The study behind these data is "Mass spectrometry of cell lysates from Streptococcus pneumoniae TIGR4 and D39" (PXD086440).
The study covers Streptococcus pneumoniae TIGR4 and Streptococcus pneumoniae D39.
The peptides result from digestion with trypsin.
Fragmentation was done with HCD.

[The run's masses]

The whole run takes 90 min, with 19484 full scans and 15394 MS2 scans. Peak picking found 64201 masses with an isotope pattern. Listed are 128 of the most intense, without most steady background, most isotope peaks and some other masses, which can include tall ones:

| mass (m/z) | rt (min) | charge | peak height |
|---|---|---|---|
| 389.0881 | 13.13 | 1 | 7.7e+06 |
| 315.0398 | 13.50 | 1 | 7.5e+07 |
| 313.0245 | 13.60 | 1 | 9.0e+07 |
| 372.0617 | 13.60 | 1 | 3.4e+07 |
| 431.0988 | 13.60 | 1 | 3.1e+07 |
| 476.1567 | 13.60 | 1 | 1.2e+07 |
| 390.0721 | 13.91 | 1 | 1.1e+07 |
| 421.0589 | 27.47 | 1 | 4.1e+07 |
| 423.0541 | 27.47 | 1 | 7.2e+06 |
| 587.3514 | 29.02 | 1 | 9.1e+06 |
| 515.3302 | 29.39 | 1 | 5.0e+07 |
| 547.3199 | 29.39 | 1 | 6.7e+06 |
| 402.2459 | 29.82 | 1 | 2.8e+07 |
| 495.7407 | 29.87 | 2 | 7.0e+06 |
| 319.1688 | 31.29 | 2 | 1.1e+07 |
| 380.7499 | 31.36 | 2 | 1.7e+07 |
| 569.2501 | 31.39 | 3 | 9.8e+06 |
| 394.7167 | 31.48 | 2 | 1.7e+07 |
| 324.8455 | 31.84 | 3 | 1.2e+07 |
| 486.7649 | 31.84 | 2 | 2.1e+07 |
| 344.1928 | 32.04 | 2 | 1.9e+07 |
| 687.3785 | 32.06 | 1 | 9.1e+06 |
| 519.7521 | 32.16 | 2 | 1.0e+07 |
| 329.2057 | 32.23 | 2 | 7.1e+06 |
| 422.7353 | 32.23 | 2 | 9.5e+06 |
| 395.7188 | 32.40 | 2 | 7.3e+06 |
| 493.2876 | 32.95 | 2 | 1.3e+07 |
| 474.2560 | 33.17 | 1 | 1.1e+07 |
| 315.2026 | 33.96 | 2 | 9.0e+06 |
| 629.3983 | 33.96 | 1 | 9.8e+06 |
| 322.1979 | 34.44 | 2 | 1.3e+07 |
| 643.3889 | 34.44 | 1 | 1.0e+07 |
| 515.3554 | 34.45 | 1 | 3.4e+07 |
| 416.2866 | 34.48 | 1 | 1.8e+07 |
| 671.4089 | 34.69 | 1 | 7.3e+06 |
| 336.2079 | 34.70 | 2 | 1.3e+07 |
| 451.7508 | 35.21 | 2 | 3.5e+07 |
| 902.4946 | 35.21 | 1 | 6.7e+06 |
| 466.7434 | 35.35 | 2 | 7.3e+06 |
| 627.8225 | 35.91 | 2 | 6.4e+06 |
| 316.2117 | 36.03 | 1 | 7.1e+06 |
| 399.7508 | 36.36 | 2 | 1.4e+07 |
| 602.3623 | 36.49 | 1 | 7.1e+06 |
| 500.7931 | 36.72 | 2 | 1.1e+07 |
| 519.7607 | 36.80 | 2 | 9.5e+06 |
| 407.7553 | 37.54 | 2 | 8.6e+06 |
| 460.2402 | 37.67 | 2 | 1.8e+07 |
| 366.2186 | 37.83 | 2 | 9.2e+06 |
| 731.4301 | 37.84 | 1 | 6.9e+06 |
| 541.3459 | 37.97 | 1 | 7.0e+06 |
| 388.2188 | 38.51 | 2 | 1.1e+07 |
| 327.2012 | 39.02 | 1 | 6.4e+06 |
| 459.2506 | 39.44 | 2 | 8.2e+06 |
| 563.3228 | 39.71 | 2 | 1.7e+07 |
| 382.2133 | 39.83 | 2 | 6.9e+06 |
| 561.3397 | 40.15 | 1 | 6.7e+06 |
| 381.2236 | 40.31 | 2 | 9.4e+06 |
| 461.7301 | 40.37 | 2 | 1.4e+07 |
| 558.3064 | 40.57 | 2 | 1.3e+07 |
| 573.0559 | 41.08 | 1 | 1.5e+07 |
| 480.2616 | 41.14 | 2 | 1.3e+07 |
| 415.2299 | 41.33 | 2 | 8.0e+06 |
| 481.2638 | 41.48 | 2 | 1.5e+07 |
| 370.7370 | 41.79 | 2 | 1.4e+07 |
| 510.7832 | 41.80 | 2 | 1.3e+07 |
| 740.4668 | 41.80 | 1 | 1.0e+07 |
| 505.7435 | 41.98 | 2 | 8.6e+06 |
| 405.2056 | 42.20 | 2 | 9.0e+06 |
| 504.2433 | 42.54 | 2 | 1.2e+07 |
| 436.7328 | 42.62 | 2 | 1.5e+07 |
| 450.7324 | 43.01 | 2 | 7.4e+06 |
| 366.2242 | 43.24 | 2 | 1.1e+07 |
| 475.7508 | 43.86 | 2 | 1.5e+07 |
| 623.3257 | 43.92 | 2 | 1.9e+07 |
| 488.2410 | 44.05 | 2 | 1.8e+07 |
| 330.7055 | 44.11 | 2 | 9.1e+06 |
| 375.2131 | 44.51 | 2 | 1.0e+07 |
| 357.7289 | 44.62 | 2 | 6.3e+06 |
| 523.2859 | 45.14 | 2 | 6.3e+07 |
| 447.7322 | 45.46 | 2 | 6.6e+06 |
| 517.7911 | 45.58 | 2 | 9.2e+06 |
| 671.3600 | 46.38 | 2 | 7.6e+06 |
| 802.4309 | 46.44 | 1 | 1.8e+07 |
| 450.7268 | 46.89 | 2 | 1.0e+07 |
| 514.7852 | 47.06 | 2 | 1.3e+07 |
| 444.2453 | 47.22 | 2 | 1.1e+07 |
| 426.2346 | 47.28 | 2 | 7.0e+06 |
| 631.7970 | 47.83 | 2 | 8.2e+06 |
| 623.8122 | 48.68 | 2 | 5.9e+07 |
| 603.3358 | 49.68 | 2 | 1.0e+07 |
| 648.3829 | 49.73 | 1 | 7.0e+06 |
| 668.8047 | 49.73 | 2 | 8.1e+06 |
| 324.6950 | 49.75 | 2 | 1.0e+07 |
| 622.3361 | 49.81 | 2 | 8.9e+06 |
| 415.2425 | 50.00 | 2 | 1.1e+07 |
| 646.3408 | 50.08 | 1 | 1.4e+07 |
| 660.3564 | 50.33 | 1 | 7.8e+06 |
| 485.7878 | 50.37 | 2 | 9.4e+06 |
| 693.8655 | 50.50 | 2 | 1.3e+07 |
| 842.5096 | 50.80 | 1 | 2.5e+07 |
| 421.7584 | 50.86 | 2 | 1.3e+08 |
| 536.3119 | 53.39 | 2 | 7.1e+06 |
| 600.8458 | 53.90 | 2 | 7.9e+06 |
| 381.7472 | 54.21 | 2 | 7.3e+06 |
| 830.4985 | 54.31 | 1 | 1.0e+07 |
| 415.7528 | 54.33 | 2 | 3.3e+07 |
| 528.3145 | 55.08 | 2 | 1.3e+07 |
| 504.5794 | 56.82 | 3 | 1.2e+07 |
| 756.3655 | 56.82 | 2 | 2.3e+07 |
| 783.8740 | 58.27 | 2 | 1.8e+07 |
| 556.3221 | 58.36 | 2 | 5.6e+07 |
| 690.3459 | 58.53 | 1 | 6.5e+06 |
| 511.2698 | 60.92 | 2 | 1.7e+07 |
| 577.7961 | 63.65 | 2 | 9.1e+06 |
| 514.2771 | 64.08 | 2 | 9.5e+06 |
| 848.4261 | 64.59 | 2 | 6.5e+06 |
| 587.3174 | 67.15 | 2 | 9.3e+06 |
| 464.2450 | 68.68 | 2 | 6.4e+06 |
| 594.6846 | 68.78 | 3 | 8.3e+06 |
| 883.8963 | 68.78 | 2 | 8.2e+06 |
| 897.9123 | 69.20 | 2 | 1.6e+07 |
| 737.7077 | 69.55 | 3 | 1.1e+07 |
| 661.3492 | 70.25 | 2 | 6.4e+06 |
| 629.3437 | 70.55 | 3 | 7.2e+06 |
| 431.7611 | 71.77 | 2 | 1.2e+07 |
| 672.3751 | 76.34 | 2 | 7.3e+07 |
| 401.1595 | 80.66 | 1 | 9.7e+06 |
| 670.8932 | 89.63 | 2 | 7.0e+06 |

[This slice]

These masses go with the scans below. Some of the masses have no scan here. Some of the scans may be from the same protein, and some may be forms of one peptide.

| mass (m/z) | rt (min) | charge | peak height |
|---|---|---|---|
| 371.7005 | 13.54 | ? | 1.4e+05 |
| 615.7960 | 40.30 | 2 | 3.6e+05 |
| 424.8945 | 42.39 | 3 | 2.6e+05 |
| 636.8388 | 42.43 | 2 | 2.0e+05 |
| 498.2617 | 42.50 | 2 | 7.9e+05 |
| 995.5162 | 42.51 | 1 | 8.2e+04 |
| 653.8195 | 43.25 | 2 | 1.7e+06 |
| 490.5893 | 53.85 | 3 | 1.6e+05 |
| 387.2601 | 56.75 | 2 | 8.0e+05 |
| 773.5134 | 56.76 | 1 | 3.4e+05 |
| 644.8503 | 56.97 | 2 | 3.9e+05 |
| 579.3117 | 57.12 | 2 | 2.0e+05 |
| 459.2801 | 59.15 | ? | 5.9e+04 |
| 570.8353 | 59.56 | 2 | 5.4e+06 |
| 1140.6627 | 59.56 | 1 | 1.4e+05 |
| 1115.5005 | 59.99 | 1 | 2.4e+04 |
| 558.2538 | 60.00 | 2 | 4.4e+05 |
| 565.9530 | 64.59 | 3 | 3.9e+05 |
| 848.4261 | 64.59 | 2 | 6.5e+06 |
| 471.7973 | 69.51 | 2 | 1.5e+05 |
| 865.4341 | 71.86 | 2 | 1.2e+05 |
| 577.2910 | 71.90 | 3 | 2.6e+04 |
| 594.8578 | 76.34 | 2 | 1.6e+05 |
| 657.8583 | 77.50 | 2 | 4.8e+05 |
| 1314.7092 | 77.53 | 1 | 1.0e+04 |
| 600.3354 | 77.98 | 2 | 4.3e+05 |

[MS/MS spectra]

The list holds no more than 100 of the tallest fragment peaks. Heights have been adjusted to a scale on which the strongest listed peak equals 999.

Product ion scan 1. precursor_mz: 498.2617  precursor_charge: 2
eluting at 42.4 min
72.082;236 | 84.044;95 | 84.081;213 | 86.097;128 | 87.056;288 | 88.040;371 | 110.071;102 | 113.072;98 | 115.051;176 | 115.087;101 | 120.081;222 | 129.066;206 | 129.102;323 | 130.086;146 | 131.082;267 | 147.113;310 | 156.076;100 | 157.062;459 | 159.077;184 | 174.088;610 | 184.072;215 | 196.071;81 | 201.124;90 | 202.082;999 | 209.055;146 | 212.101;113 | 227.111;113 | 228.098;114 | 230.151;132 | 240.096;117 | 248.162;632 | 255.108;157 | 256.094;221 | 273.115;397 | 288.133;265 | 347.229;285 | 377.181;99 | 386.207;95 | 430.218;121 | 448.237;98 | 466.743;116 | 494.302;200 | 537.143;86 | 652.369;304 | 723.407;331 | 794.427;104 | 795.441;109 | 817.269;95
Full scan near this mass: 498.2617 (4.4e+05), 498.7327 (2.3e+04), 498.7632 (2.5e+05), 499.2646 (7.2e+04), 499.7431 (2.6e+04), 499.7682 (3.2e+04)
Potential peptides:
1. NSAAGTFVTK - 99%
Protein: Probable dihydroorotate dehydrogenase A (fumarate) (pyrDA, Q9X9S0)
Assigned peaks:
ion	m/z
b2	202.082
y2	248.162
a2	174.088
b3	273.115
y7	723.407
y1-H2O	129.102
y1	147.113
y6	652.369
a1	87.056
y3	347.229
internal SA-CO	131.082
imm. V	72.082
imm. F	120.081
b3-NH3	256.094
b2-H2O	184.072
imm. K-NH3	84.081
internal AG	129.066
y4	494.302
internal SA	159.077
b3-H2O	255.108
y1-NH3	130.086
y2-H2O	230.151
y8	794.427
internal AGTF	377.181
internal VT	201.124

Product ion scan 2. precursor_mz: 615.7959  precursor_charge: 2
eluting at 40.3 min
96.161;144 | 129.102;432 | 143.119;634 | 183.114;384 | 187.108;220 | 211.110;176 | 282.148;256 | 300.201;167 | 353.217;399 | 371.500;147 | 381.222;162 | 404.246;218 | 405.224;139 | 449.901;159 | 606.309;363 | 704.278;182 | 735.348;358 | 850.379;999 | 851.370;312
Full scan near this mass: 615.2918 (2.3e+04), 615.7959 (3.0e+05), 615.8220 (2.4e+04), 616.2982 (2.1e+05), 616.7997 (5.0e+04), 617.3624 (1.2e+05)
Potential peptides:
1. [-17.0265]-QVAVDESDKEK - 99%
Protein: ATP synthase subunit delta (atpH, Q04HT6)
Assigned peaks:
ion	m/z
y7	850.379
y1-H2O	129.102
a2	183.114
y5	606.309
y6	735.348
b3	282.148
y3	404.246
b2	211.110

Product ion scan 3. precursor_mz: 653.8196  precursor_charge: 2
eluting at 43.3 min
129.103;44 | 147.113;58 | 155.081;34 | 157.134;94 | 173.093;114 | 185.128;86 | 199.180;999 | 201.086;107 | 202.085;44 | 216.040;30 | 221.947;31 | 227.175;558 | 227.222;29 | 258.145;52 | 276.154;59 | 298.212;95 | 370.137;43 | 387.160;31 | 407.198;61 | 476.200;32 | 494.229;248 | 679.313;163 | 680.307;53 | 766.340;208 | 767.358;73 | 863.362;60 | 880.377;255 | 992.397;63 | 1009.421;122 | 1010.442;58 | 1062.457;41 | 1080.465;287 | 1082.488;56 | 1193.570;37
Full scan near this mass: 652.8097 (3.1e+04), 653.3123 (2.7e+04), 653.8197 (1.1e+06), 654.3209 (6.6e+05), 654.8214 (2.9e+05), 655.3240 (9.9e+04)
Potential peptides:
1. ILAENSGQSMEK - 99%
Protein: ATP-dependent Clp protease proteolytic subunit (clpP, Q04LF4)
Assigned peaks:
ion	m/z
a2	199.180
b2	227.175
y10	1080.465
y8	880.377
y4	494.229
y7	766.340
y6	679.313
y9	1009.421
internal AE-CO	173.093
internal AE	201.086
b3	298.212
internal LA-CO	157.134
internal LA	185.128
y9-NH3	992.397
y3	407.198
y8-NH3	863.362
y2	276.154
y1	147.113
y2-H2O	258.145
y1-H2O	129.103
y10-H2O	1062.457
internal NSGQ	387.160

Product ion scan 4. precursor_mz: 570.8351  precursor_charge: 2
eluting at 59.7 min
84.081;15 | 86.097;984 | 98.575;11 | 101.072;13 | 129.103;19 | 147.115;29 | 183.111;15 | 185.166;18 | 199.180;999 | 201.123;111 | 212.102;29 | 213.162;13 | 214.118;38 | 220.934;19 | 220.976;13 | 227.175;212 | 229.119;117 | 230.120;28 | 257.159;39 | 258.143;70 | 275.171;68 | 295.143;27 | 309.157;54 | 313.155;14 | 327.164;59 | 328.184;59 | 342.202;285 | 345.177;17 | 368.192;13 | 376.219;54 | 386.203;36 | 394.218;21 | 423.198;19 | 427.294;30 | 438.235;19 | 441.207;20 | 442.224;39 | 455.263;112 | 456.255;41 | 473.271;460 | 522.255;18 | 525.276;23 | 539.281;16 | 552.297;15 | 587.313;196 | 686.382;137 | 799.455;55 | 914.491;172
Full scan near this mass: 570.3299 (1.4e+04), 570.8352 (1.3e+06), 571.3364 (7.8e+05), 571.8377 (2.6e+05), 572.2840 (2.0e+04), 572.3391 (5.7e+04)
Potential peptides:
1. LIDIVNPTQK - 99%
Protein: Small ribosomal subunit protein uS10 (rpsJ, Q04MN7)
Assigned peaks:
ion	m/z
a2	199.180
imm. L/I	86.097
y4	473.271
b3	342.202
b2	227.175
y5	587.313
y8	914.491
y6	686.382
internal ID	229.119
y4-H2O	455.263
internal ID-CO	201.123
y2-NH3	258.143
y2	275.171
internal DIV	328.184
internal PTQ	327.164
y3	376.219
internal PTQ-H2O	309.157
y2-H2O	257.159
internal VN	214.118
internal NP	212.102
internal ID isotope	230.120
internal NPTQ	441.207
y1-H2O	129.103
internal IV-CO	185.166
imm. K-NH3	84.081
imm. Q	101.072
internal IV	213.162

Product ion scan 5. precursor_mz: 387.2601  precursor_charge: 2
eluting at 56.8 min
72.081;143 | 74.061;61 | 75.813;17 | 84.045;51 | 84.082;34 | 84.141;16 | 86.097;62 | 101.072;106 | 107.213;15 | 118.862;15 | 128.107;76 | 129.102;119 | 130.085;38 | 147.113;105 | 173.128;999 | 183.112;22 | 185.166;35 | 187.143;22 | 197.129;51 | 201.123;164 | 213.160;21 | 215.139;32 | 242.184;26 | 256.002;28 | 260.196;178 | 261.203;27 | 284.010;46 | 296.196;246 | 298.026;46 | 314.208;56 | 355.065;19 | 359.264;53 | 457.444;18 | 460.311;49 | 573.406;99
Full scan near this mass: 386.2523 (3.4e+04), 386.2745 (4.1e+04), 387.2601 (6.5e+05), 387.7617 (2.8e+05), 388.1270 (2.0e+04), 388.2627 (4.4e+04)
Potential peptides:
1. TVLTVLK - 95%
Protein: Phosphate-specific transport system accessory protein PhoU (SPD_1227, A0A0H2ZMB2)
Assigned peaks:
ion	m/z
a2	173.128
b3-H2O	296.196
y2	260.196
b2	201.123
imm. V	72.081
y1-H2O	129.102
y1	147.113
y5	573.406
imm. L/I	86.097
a1	74.061
b3	314.208
y3	359.264
internal LT-H2O	197.129
y4	460.311
y1-NH3	130.085
internal VL-CO	185.166
imm. K-NH3	84.082
internal LT	215.139
y2-H2O	242.184
internal LT-CO	187.143
b2-H2O	183.112
internal VL	213.160

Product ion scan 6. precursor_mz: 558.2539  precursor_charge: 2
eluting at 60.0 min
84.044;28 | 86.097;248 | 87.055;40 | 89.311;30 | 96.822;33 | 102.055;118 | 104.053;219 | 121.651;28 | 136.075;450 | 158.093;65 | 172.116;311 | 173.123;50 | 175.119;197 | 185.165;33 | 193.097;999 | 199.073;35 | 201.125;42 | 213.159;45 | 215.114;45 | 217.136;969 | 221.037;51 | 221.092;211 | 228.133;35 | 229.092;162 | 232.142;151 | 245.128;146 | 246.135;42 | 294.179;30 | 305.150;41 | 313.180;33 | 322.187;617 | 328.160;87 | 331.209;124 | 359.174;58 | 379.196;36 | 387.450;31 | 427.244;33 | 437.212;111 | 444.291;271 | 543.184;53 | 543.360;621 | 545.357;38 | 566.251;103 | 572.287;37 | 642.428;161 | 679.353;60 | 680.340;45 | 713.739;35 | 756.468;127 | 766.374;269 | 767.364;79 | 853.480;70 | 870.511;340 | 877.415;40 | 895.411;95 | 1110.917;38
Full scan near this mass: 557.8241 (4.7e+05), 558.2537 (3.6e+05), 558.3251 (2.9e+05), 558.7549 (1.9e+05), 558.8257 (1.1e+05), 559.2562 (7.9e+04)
Potential peptides:
1. GYESLEDFR - 99%
Protein: Probable dihydroorotate dehydrogenase A (fumarate) (pyrDA, Q9X9S0)
Assigned peaks:
ion	m/z
a2	193.097
y2	322.187
imm. Y	136.075
y6	766.374
imm. L/I	86.097
b2	221.092
y1	175.119
imm. E	102.055
y3	437.212
y4	566.251
y7	895.411
y1-NH3	158.093
y5	679.353
internal SL	201.125
y7-H2O	877.415
imm. E-H2O	84.044
Another precursor seems to contribute: MINNVVLVGR [z=2] - y2 232.142, y3 331.209, b3 359.174, y4 444.291, y5 543.360, b5 572.287, y6 642.428, y7 756.468, y8 870.511

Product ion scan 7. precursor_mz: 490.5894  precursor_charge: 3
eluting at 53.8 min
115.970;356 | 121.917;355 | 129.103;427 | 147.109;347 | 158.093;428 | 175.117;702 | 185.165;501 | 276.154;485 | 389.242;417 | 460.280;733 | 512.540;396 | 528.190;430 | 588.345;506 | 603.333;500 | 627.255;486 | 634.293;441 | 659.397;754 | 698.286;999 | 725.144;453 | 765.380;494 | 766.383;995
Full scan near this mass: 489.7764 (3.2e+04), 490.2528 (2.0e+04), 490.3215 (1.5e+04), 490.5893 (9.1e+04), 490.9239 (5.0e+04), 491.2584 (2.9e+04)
Potential peptides:
1. M[+15.9949]GDHAVAIAQATIR - 90%
Protein: Phosphate-specific transport system accessory protein PhoU (SPD_1227, A0A0H2ZMB2)
Assigned peaks:
ion	m/z
b7	698.286
y4	460.280
y1	175.117
y5	588.345
b6	627.255
b7-CH4SO	634.293
b5	528.190
y1-NH3	158.093
y3	389.242

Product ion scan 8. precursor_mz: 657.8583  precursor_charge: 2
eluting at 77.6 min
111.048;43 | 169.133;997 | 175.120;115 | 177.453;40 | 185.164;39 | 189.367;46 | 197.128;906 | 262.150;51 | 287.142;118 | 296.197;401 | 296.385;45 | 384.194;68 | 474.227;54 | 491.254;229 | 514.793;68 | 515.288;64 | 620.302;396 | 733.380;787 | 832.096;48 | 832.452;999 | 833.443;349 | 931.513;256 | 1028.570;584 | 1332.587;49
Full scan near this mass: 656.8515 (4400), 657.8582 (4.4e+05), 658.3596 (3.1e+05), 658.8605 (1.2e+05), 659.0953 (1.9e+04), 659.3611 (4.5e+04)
Potential peptides:
1. [+42.0106]-MIPVVIEQTSR - 99%
Protein: ATP-dependent Clp protease proteolytic subunit (clpP, Q04LF4)
Assigned peaks:
ion	m/z
y7	832.452
internal PV-CO	169.133
internal PV	197.128
y6	733.380
y9	1028.570
internal PVV	296.197
y5	620.302
y8	931.513
y4	491.254
b2	287.142
y1	175.120
y9++	514.793
b3	384.194
y4-NH3	474.227
y2	262.150

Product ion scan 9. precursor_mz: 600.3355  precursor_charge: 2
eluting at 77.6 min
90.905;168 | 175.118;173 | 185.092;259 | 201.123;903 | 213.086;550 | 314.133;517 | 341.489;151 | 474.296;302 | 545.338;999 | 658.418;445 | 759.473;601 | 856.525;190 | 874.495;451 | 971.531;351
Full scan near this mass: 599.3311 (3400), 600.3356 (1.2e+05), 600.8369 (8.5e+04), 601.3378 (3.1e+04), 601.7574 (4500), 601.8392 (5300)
Potential peptides:
1. DLPDTIASLVR - 99%
Protein: Acetyl-coenzyme A carboxylase carboxyl transferase subunit beta (accD, P0CC08)
Assigned peaks:
ion	m/z
y5	545.338
a2	201.123
y7	759.473
internal PD	213.086
internal PDT	314.133
y8	874.495
y6	658.418
y4	474.296
internal PD-CO	185.092
y1	175.118

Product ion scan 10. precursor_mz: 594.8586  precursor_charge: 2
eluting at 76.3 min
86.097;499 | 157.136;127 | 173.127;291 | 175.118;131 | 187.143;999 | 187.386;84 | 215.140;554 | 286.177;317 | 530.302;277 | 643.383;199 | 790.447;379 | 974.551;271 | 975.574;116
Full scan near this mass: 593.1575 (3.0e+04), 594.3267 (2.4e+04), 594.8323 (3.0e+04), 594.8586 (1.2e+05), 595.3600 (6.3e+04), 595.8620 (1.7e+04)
Potential peptides:
1. TIAIFINQLR - 99%
Protein: Protein RecA (recA, Q04IM6)
Assigned peaks:
ion	m/z
a2	187.143
b2	215.140
imm. L/I	86.097
y6	790.447
b3	286.177
y4	530.302
y5	643.383
y1	175.118

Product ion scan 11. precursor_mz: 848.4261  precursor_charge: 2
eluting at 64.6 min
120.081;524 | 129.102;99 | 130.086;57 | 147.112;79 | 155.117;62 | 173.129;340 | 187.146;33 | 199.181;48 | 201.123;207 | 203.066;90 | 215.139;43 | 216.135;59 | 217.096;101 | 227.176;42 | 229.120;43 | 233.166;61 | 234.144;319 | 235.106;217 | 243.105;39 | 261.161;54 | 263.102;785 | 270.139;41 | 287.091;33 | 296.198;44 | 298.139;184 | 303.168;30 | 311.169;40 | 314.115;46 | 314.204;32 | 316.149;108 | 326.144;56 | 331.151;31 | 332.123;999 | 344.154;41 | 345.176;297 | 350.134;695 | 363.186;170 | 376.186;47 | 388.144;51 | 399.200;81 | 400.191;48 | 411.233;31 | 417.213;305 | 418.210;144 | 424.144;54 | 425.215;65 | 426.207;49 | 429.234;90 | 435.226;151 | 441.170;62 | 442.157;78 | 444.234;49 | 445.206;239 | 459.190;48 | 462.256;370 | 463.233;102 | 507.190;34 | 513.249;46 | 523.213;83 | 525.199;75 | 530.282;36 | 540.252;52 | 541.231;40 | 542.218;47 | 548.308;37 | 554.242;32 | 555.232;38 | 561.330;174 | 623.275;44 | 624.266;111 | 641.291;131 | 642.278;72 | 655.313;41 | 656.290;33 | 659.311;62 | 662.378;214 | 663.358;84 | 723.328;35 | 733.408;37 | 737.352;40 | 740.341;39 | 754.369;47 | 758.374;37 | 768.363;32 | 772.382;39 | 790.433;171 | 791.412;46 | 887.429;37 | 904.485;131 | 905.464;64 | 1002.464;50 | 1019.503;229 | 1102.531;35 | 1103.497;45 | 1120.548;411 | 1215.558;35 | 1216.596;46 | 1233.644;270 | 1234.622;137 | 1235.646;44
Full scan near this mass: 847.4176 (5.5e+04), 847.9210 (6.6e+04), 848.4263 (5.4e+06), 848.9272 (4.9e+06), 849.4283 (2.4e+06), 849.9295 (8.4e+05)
Potential peptides:
1. FDSILTDNGATVVESK - 99%
Protein: Small ribosomal subunit protein bS6 (rpsF, Q04JK8)
Assigned peaks:
ion	m/z
b3-H2O	332.123
b2	263.102
b3	350.134
imm. F	120.081
y11	1120.548
y4	462.256
internal SI-CO	173.129
y2	234.144
y3-H2O	345.176
y12	1233.644
b4-H2O	445.206
y10	1019.503
a2	235.106
y6	662.378
internal SI	201.123
internal DSI-H2O	298.139
y5	561.330
y8	790.433
y3	363.186
y9	904.485
internal DSI	316.149
y1-H2O	129.102
internal DSIL	429.234
internal DS	203.066
y1	147.112
y2-H2O	216.135
y1-NH3	130.086
internal TDNG	388.144
y10-NH3	1002.464
y9-NH3++	444.234
internal IL-CO	199.181
b12-H2O	1216.596
internal VE	229.120
internal LT	215.139
internal IL	227.176
internal NGAT	344.154
y7	733.408
y11-H2O	1102.531

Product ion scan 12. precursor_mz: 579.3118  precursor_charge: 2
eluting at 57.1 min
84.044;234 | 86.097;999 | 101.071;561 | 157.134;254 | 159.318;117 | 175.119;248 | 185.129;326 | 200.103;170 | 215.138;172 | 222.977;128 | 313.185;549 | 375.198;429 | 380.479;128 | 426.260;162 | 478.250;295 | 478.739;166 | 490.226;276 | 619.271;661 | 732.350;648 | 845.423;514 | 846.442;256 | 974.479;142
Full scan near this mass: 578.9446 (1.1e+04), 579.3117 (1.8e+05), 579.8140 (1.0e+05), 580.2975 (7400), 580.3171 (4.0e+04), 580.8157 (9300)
Potential peptides:
1. IAQLIEDAER - 99%
Protein: Phosphosugar-binding transcriptional regulator, putative (SPD_1487, A0A0H2ZPE9)
Assigned peaks:
ion	m/z
imm. L/I	86.097
y5	619.271
y6	732.350
imm. Q	101.071
b3	313.185
y7	845.423
y3	375.198
b2	185.129
y8-H2O++	478.250
y4	490.226
a2	157.134
y1	175.119
imm. E-H2O	84.044
internal AQ	200.103
y8-NH3++	478.739

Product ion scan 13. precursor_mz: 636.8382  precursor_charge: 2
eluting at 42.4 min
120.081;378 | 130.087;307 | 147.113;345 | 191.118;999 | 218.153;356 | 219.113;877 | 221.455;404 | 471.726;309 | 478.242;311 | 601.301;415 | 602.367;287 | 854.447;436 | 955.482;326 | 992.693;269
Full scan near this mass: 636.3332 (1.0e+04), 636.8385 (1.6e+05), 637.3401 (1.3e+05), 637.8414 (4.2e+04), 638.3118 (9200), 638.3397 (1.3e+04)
Potential peptides:
1. AFVTHDRDLAK - 99%
Protein: Phosphate-specific transport system accessory protein PhoU (SPD_1227, A0A0H2ZMB2)
Assigned peaks:
ion	m/z
a2	191.118
b2	219.113
y7	854.447
imm. F	120.081
y2	218.153
y1	147.113
y8	955.482
b8++	471.726
y1-NH3	130.087
y5	602.367

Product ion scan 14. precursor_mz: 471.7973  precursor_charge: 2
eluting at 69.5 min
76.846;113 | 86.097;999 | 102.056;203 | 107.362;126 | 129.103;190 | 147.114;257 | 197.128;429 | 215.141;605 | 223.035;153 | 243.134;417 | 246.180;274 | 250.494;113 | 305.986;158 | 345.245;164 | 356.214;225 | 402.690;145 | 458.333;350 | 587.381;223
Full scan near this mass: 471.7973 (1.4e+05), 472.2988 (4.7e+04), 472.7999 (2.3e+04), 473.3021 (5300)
Potential peptides:
1. ELLELVVK - 99%
Protein: Ribosomal silencing factor RsfS (rsfS, Q97P97)
Assigned peaks:
ion	m/z
imm. L/I	86.097
a2	215.141
b2	243.134
y4	458.333
y2	246.180
y1	147.114
b3	356.214
y5	587.381
a1	102.056
y1-H2O	129.103
y3	345.245

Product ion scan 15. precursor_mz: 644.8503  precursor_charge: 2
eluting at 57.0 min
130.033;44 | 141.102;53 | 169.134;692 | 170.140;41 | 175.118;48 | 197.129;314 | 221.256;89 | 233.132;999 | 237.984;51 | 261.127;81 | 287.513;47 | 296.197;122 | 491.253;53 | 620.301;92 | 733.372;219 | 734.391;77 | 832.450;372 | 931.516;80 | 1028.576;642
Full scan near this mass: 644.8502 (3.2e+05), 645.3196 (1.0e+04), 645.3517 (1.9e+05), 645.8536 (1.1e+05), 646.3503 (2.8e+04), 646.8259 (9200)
Against scan 8, this peptide measures about 26.02 Da lighter. Shared peaks include scan 8's y1, y4, y5, y6, y7, y8 and y9. Shifted by that mass: that scan's b2 to 261.127.
Potential peptides:
1. M[+15.9949]IPVVIEQTSR - 99%
Protein: ATP-dependent Clp protease proteolytic subunit (clpP, Q04LF4)
Assigned peaks:
ion	m/z
a2	233.132
y9	1028.576
y7	832.450
b2-CH4SO	197.129
y6	733.372
internal PVV	296.197
y5	620.301
b2	261.127
y8	931.516
y4	491.253
y1	175.118

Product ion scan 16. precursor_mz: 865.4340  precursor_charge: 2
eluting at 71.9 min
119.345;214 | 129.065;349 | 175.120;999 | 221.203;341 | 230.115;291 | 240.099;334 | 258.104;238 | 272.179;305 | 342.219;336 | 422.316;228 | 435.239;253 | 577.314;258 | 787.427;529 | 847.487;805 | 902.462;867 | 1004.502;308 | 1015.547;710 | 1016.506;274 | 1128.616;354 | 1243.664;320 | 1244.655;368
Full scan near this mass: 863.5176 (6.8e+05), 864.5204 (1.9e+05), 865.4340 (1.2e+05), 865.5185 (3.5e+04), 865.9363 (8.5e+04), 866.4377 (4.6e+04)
Potential peptides:
1. EQTQDLIDEIQLER - 99%
Protein: Phosphosugar-binding transcriptional regulator, putative (SPD_1487, A0A0H2ZPE9)
Assigned peaks:
ion	m/z
y1	175.120
y7	902.462
y8	1015.547
y6	787.427
y9	1128.616
b2-H2O	240.099
y10	1243.664
a2	230.115
b2	258.104

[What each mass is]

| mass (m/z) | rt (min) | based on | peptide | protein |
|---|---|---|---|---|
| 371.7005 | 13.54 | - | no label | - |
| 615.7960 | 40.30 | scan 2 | [-17.0265]-QVAVDESDKEK | atpH |
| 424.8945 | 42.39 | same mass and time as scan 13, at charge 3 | AFVTHDRDLAK | Phosphate-specific transport system accessory protein PhoU (A0A0H2ZMB2) |
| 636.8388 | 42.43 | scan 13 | AFVTHDRDLAK | Phosphate-specific transport system accessory protein PhoU (A0A0H2ZMB2) |
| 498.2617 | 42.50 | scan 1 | NSAAGTFVTK | pyrDA |
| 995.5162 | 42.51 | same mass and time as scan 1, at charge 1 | NSAAGTFVTK | pyrDA |
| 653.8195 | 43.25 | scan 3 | ILAENSGQSMEK | clpP |
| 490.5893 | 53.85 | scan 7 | M[+15.9949]GDHAVAIAQATIR | Phosphate-specific transport system accessory protein PhoU (A0A0H2ZMB2) |
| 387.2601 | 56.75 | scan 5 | TVLTVLK | Phosphate-specific transport system accessory protein PhoU (A0A0H2ZMB2) |
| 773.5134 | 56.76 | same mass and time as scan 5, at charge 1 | TVLTVLK | Phosphate-specific transport system accessory protein PhoU (A0A0H2ZMB2) |
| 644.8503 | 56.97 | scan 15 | M[+15.9949]IPVVIEQTSR | clpP |
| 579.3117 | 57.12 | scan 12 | IAQLIEDAER | Phosphosugar-binding transcriptional regulator, putative (A0A0H2ZPE9) |
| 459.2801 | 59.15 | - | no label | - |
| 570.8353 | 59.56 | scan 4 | LIDIVNPTQK | rpsJ |
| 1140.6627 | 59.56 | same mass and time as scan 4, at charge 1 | LIDIVNPTQK | rpsJ |
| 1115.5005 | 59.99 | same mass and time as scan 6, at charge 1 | GYESLEDFR | pyrDA |
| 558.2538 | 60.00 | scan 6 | GYESLEDFR | pyrDA |
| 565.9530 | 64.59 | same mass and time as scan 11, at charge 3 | FDSILTDNGATVVESK | rpsF |
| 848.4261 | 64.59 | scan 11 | FDSILTDNGATVVESK | rpsF |
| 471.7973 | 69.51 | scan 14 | ELLELVVK | rsfS |
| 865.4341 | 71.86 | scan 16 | EQTQDLIDEIQLER | Phosphosugar-binding transcriptional regulator, putative (A0A0H2ZPE9) |
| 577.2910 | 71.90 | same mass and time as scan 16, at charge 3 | EQTQDLIDEIQLER | Phosphosugar-binding transcriptional regulator, putative (A0A0H2ZPE9) |
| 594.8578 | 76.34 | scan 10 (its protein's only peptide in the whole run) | TIAIFINQLR | recA (rests on one peptide) |
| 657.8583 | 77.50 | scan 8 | [+42.0106]-MIPVVIEQTSR | clpP |
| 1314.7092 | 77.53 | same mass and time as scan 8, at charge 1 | [+42.0106]-MIPVVIEQTSR | clpP |
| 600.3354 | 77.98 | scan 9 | DLPDTIASLVR | accD |

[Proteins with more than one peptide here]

- Scans 1 and 6: 2 peptides of Probable dihydroorotate dehydrogenase A (fumarate) (pyrDA, Q9X9S0). These scans cover residues 36-45 and 296-304 of its 311 residues.
- Scans 3, 8 and 15: 2 peptides of ATP-dependent Clp protease proteolytic subunit (clpP, Q04LF4). These scans cover residues 1-11 and 153-164 of its 196 residues.
- Scans 5, 7 and 13: 3 peptides of Phosphate-specific transport system accessory protein PhoU (SPD_1227, A0A0H2ZMB2). These scans cover residues 34-44, 80-86 and 94-107 of its 217 residues.
- Scans 12 and 16: 2 peptides of Phosphosugar-binding transcriptional regulator, putative (SPD_1487, A0A0H2ZPE9). These scans cover residues 103-126 of its 283 residues.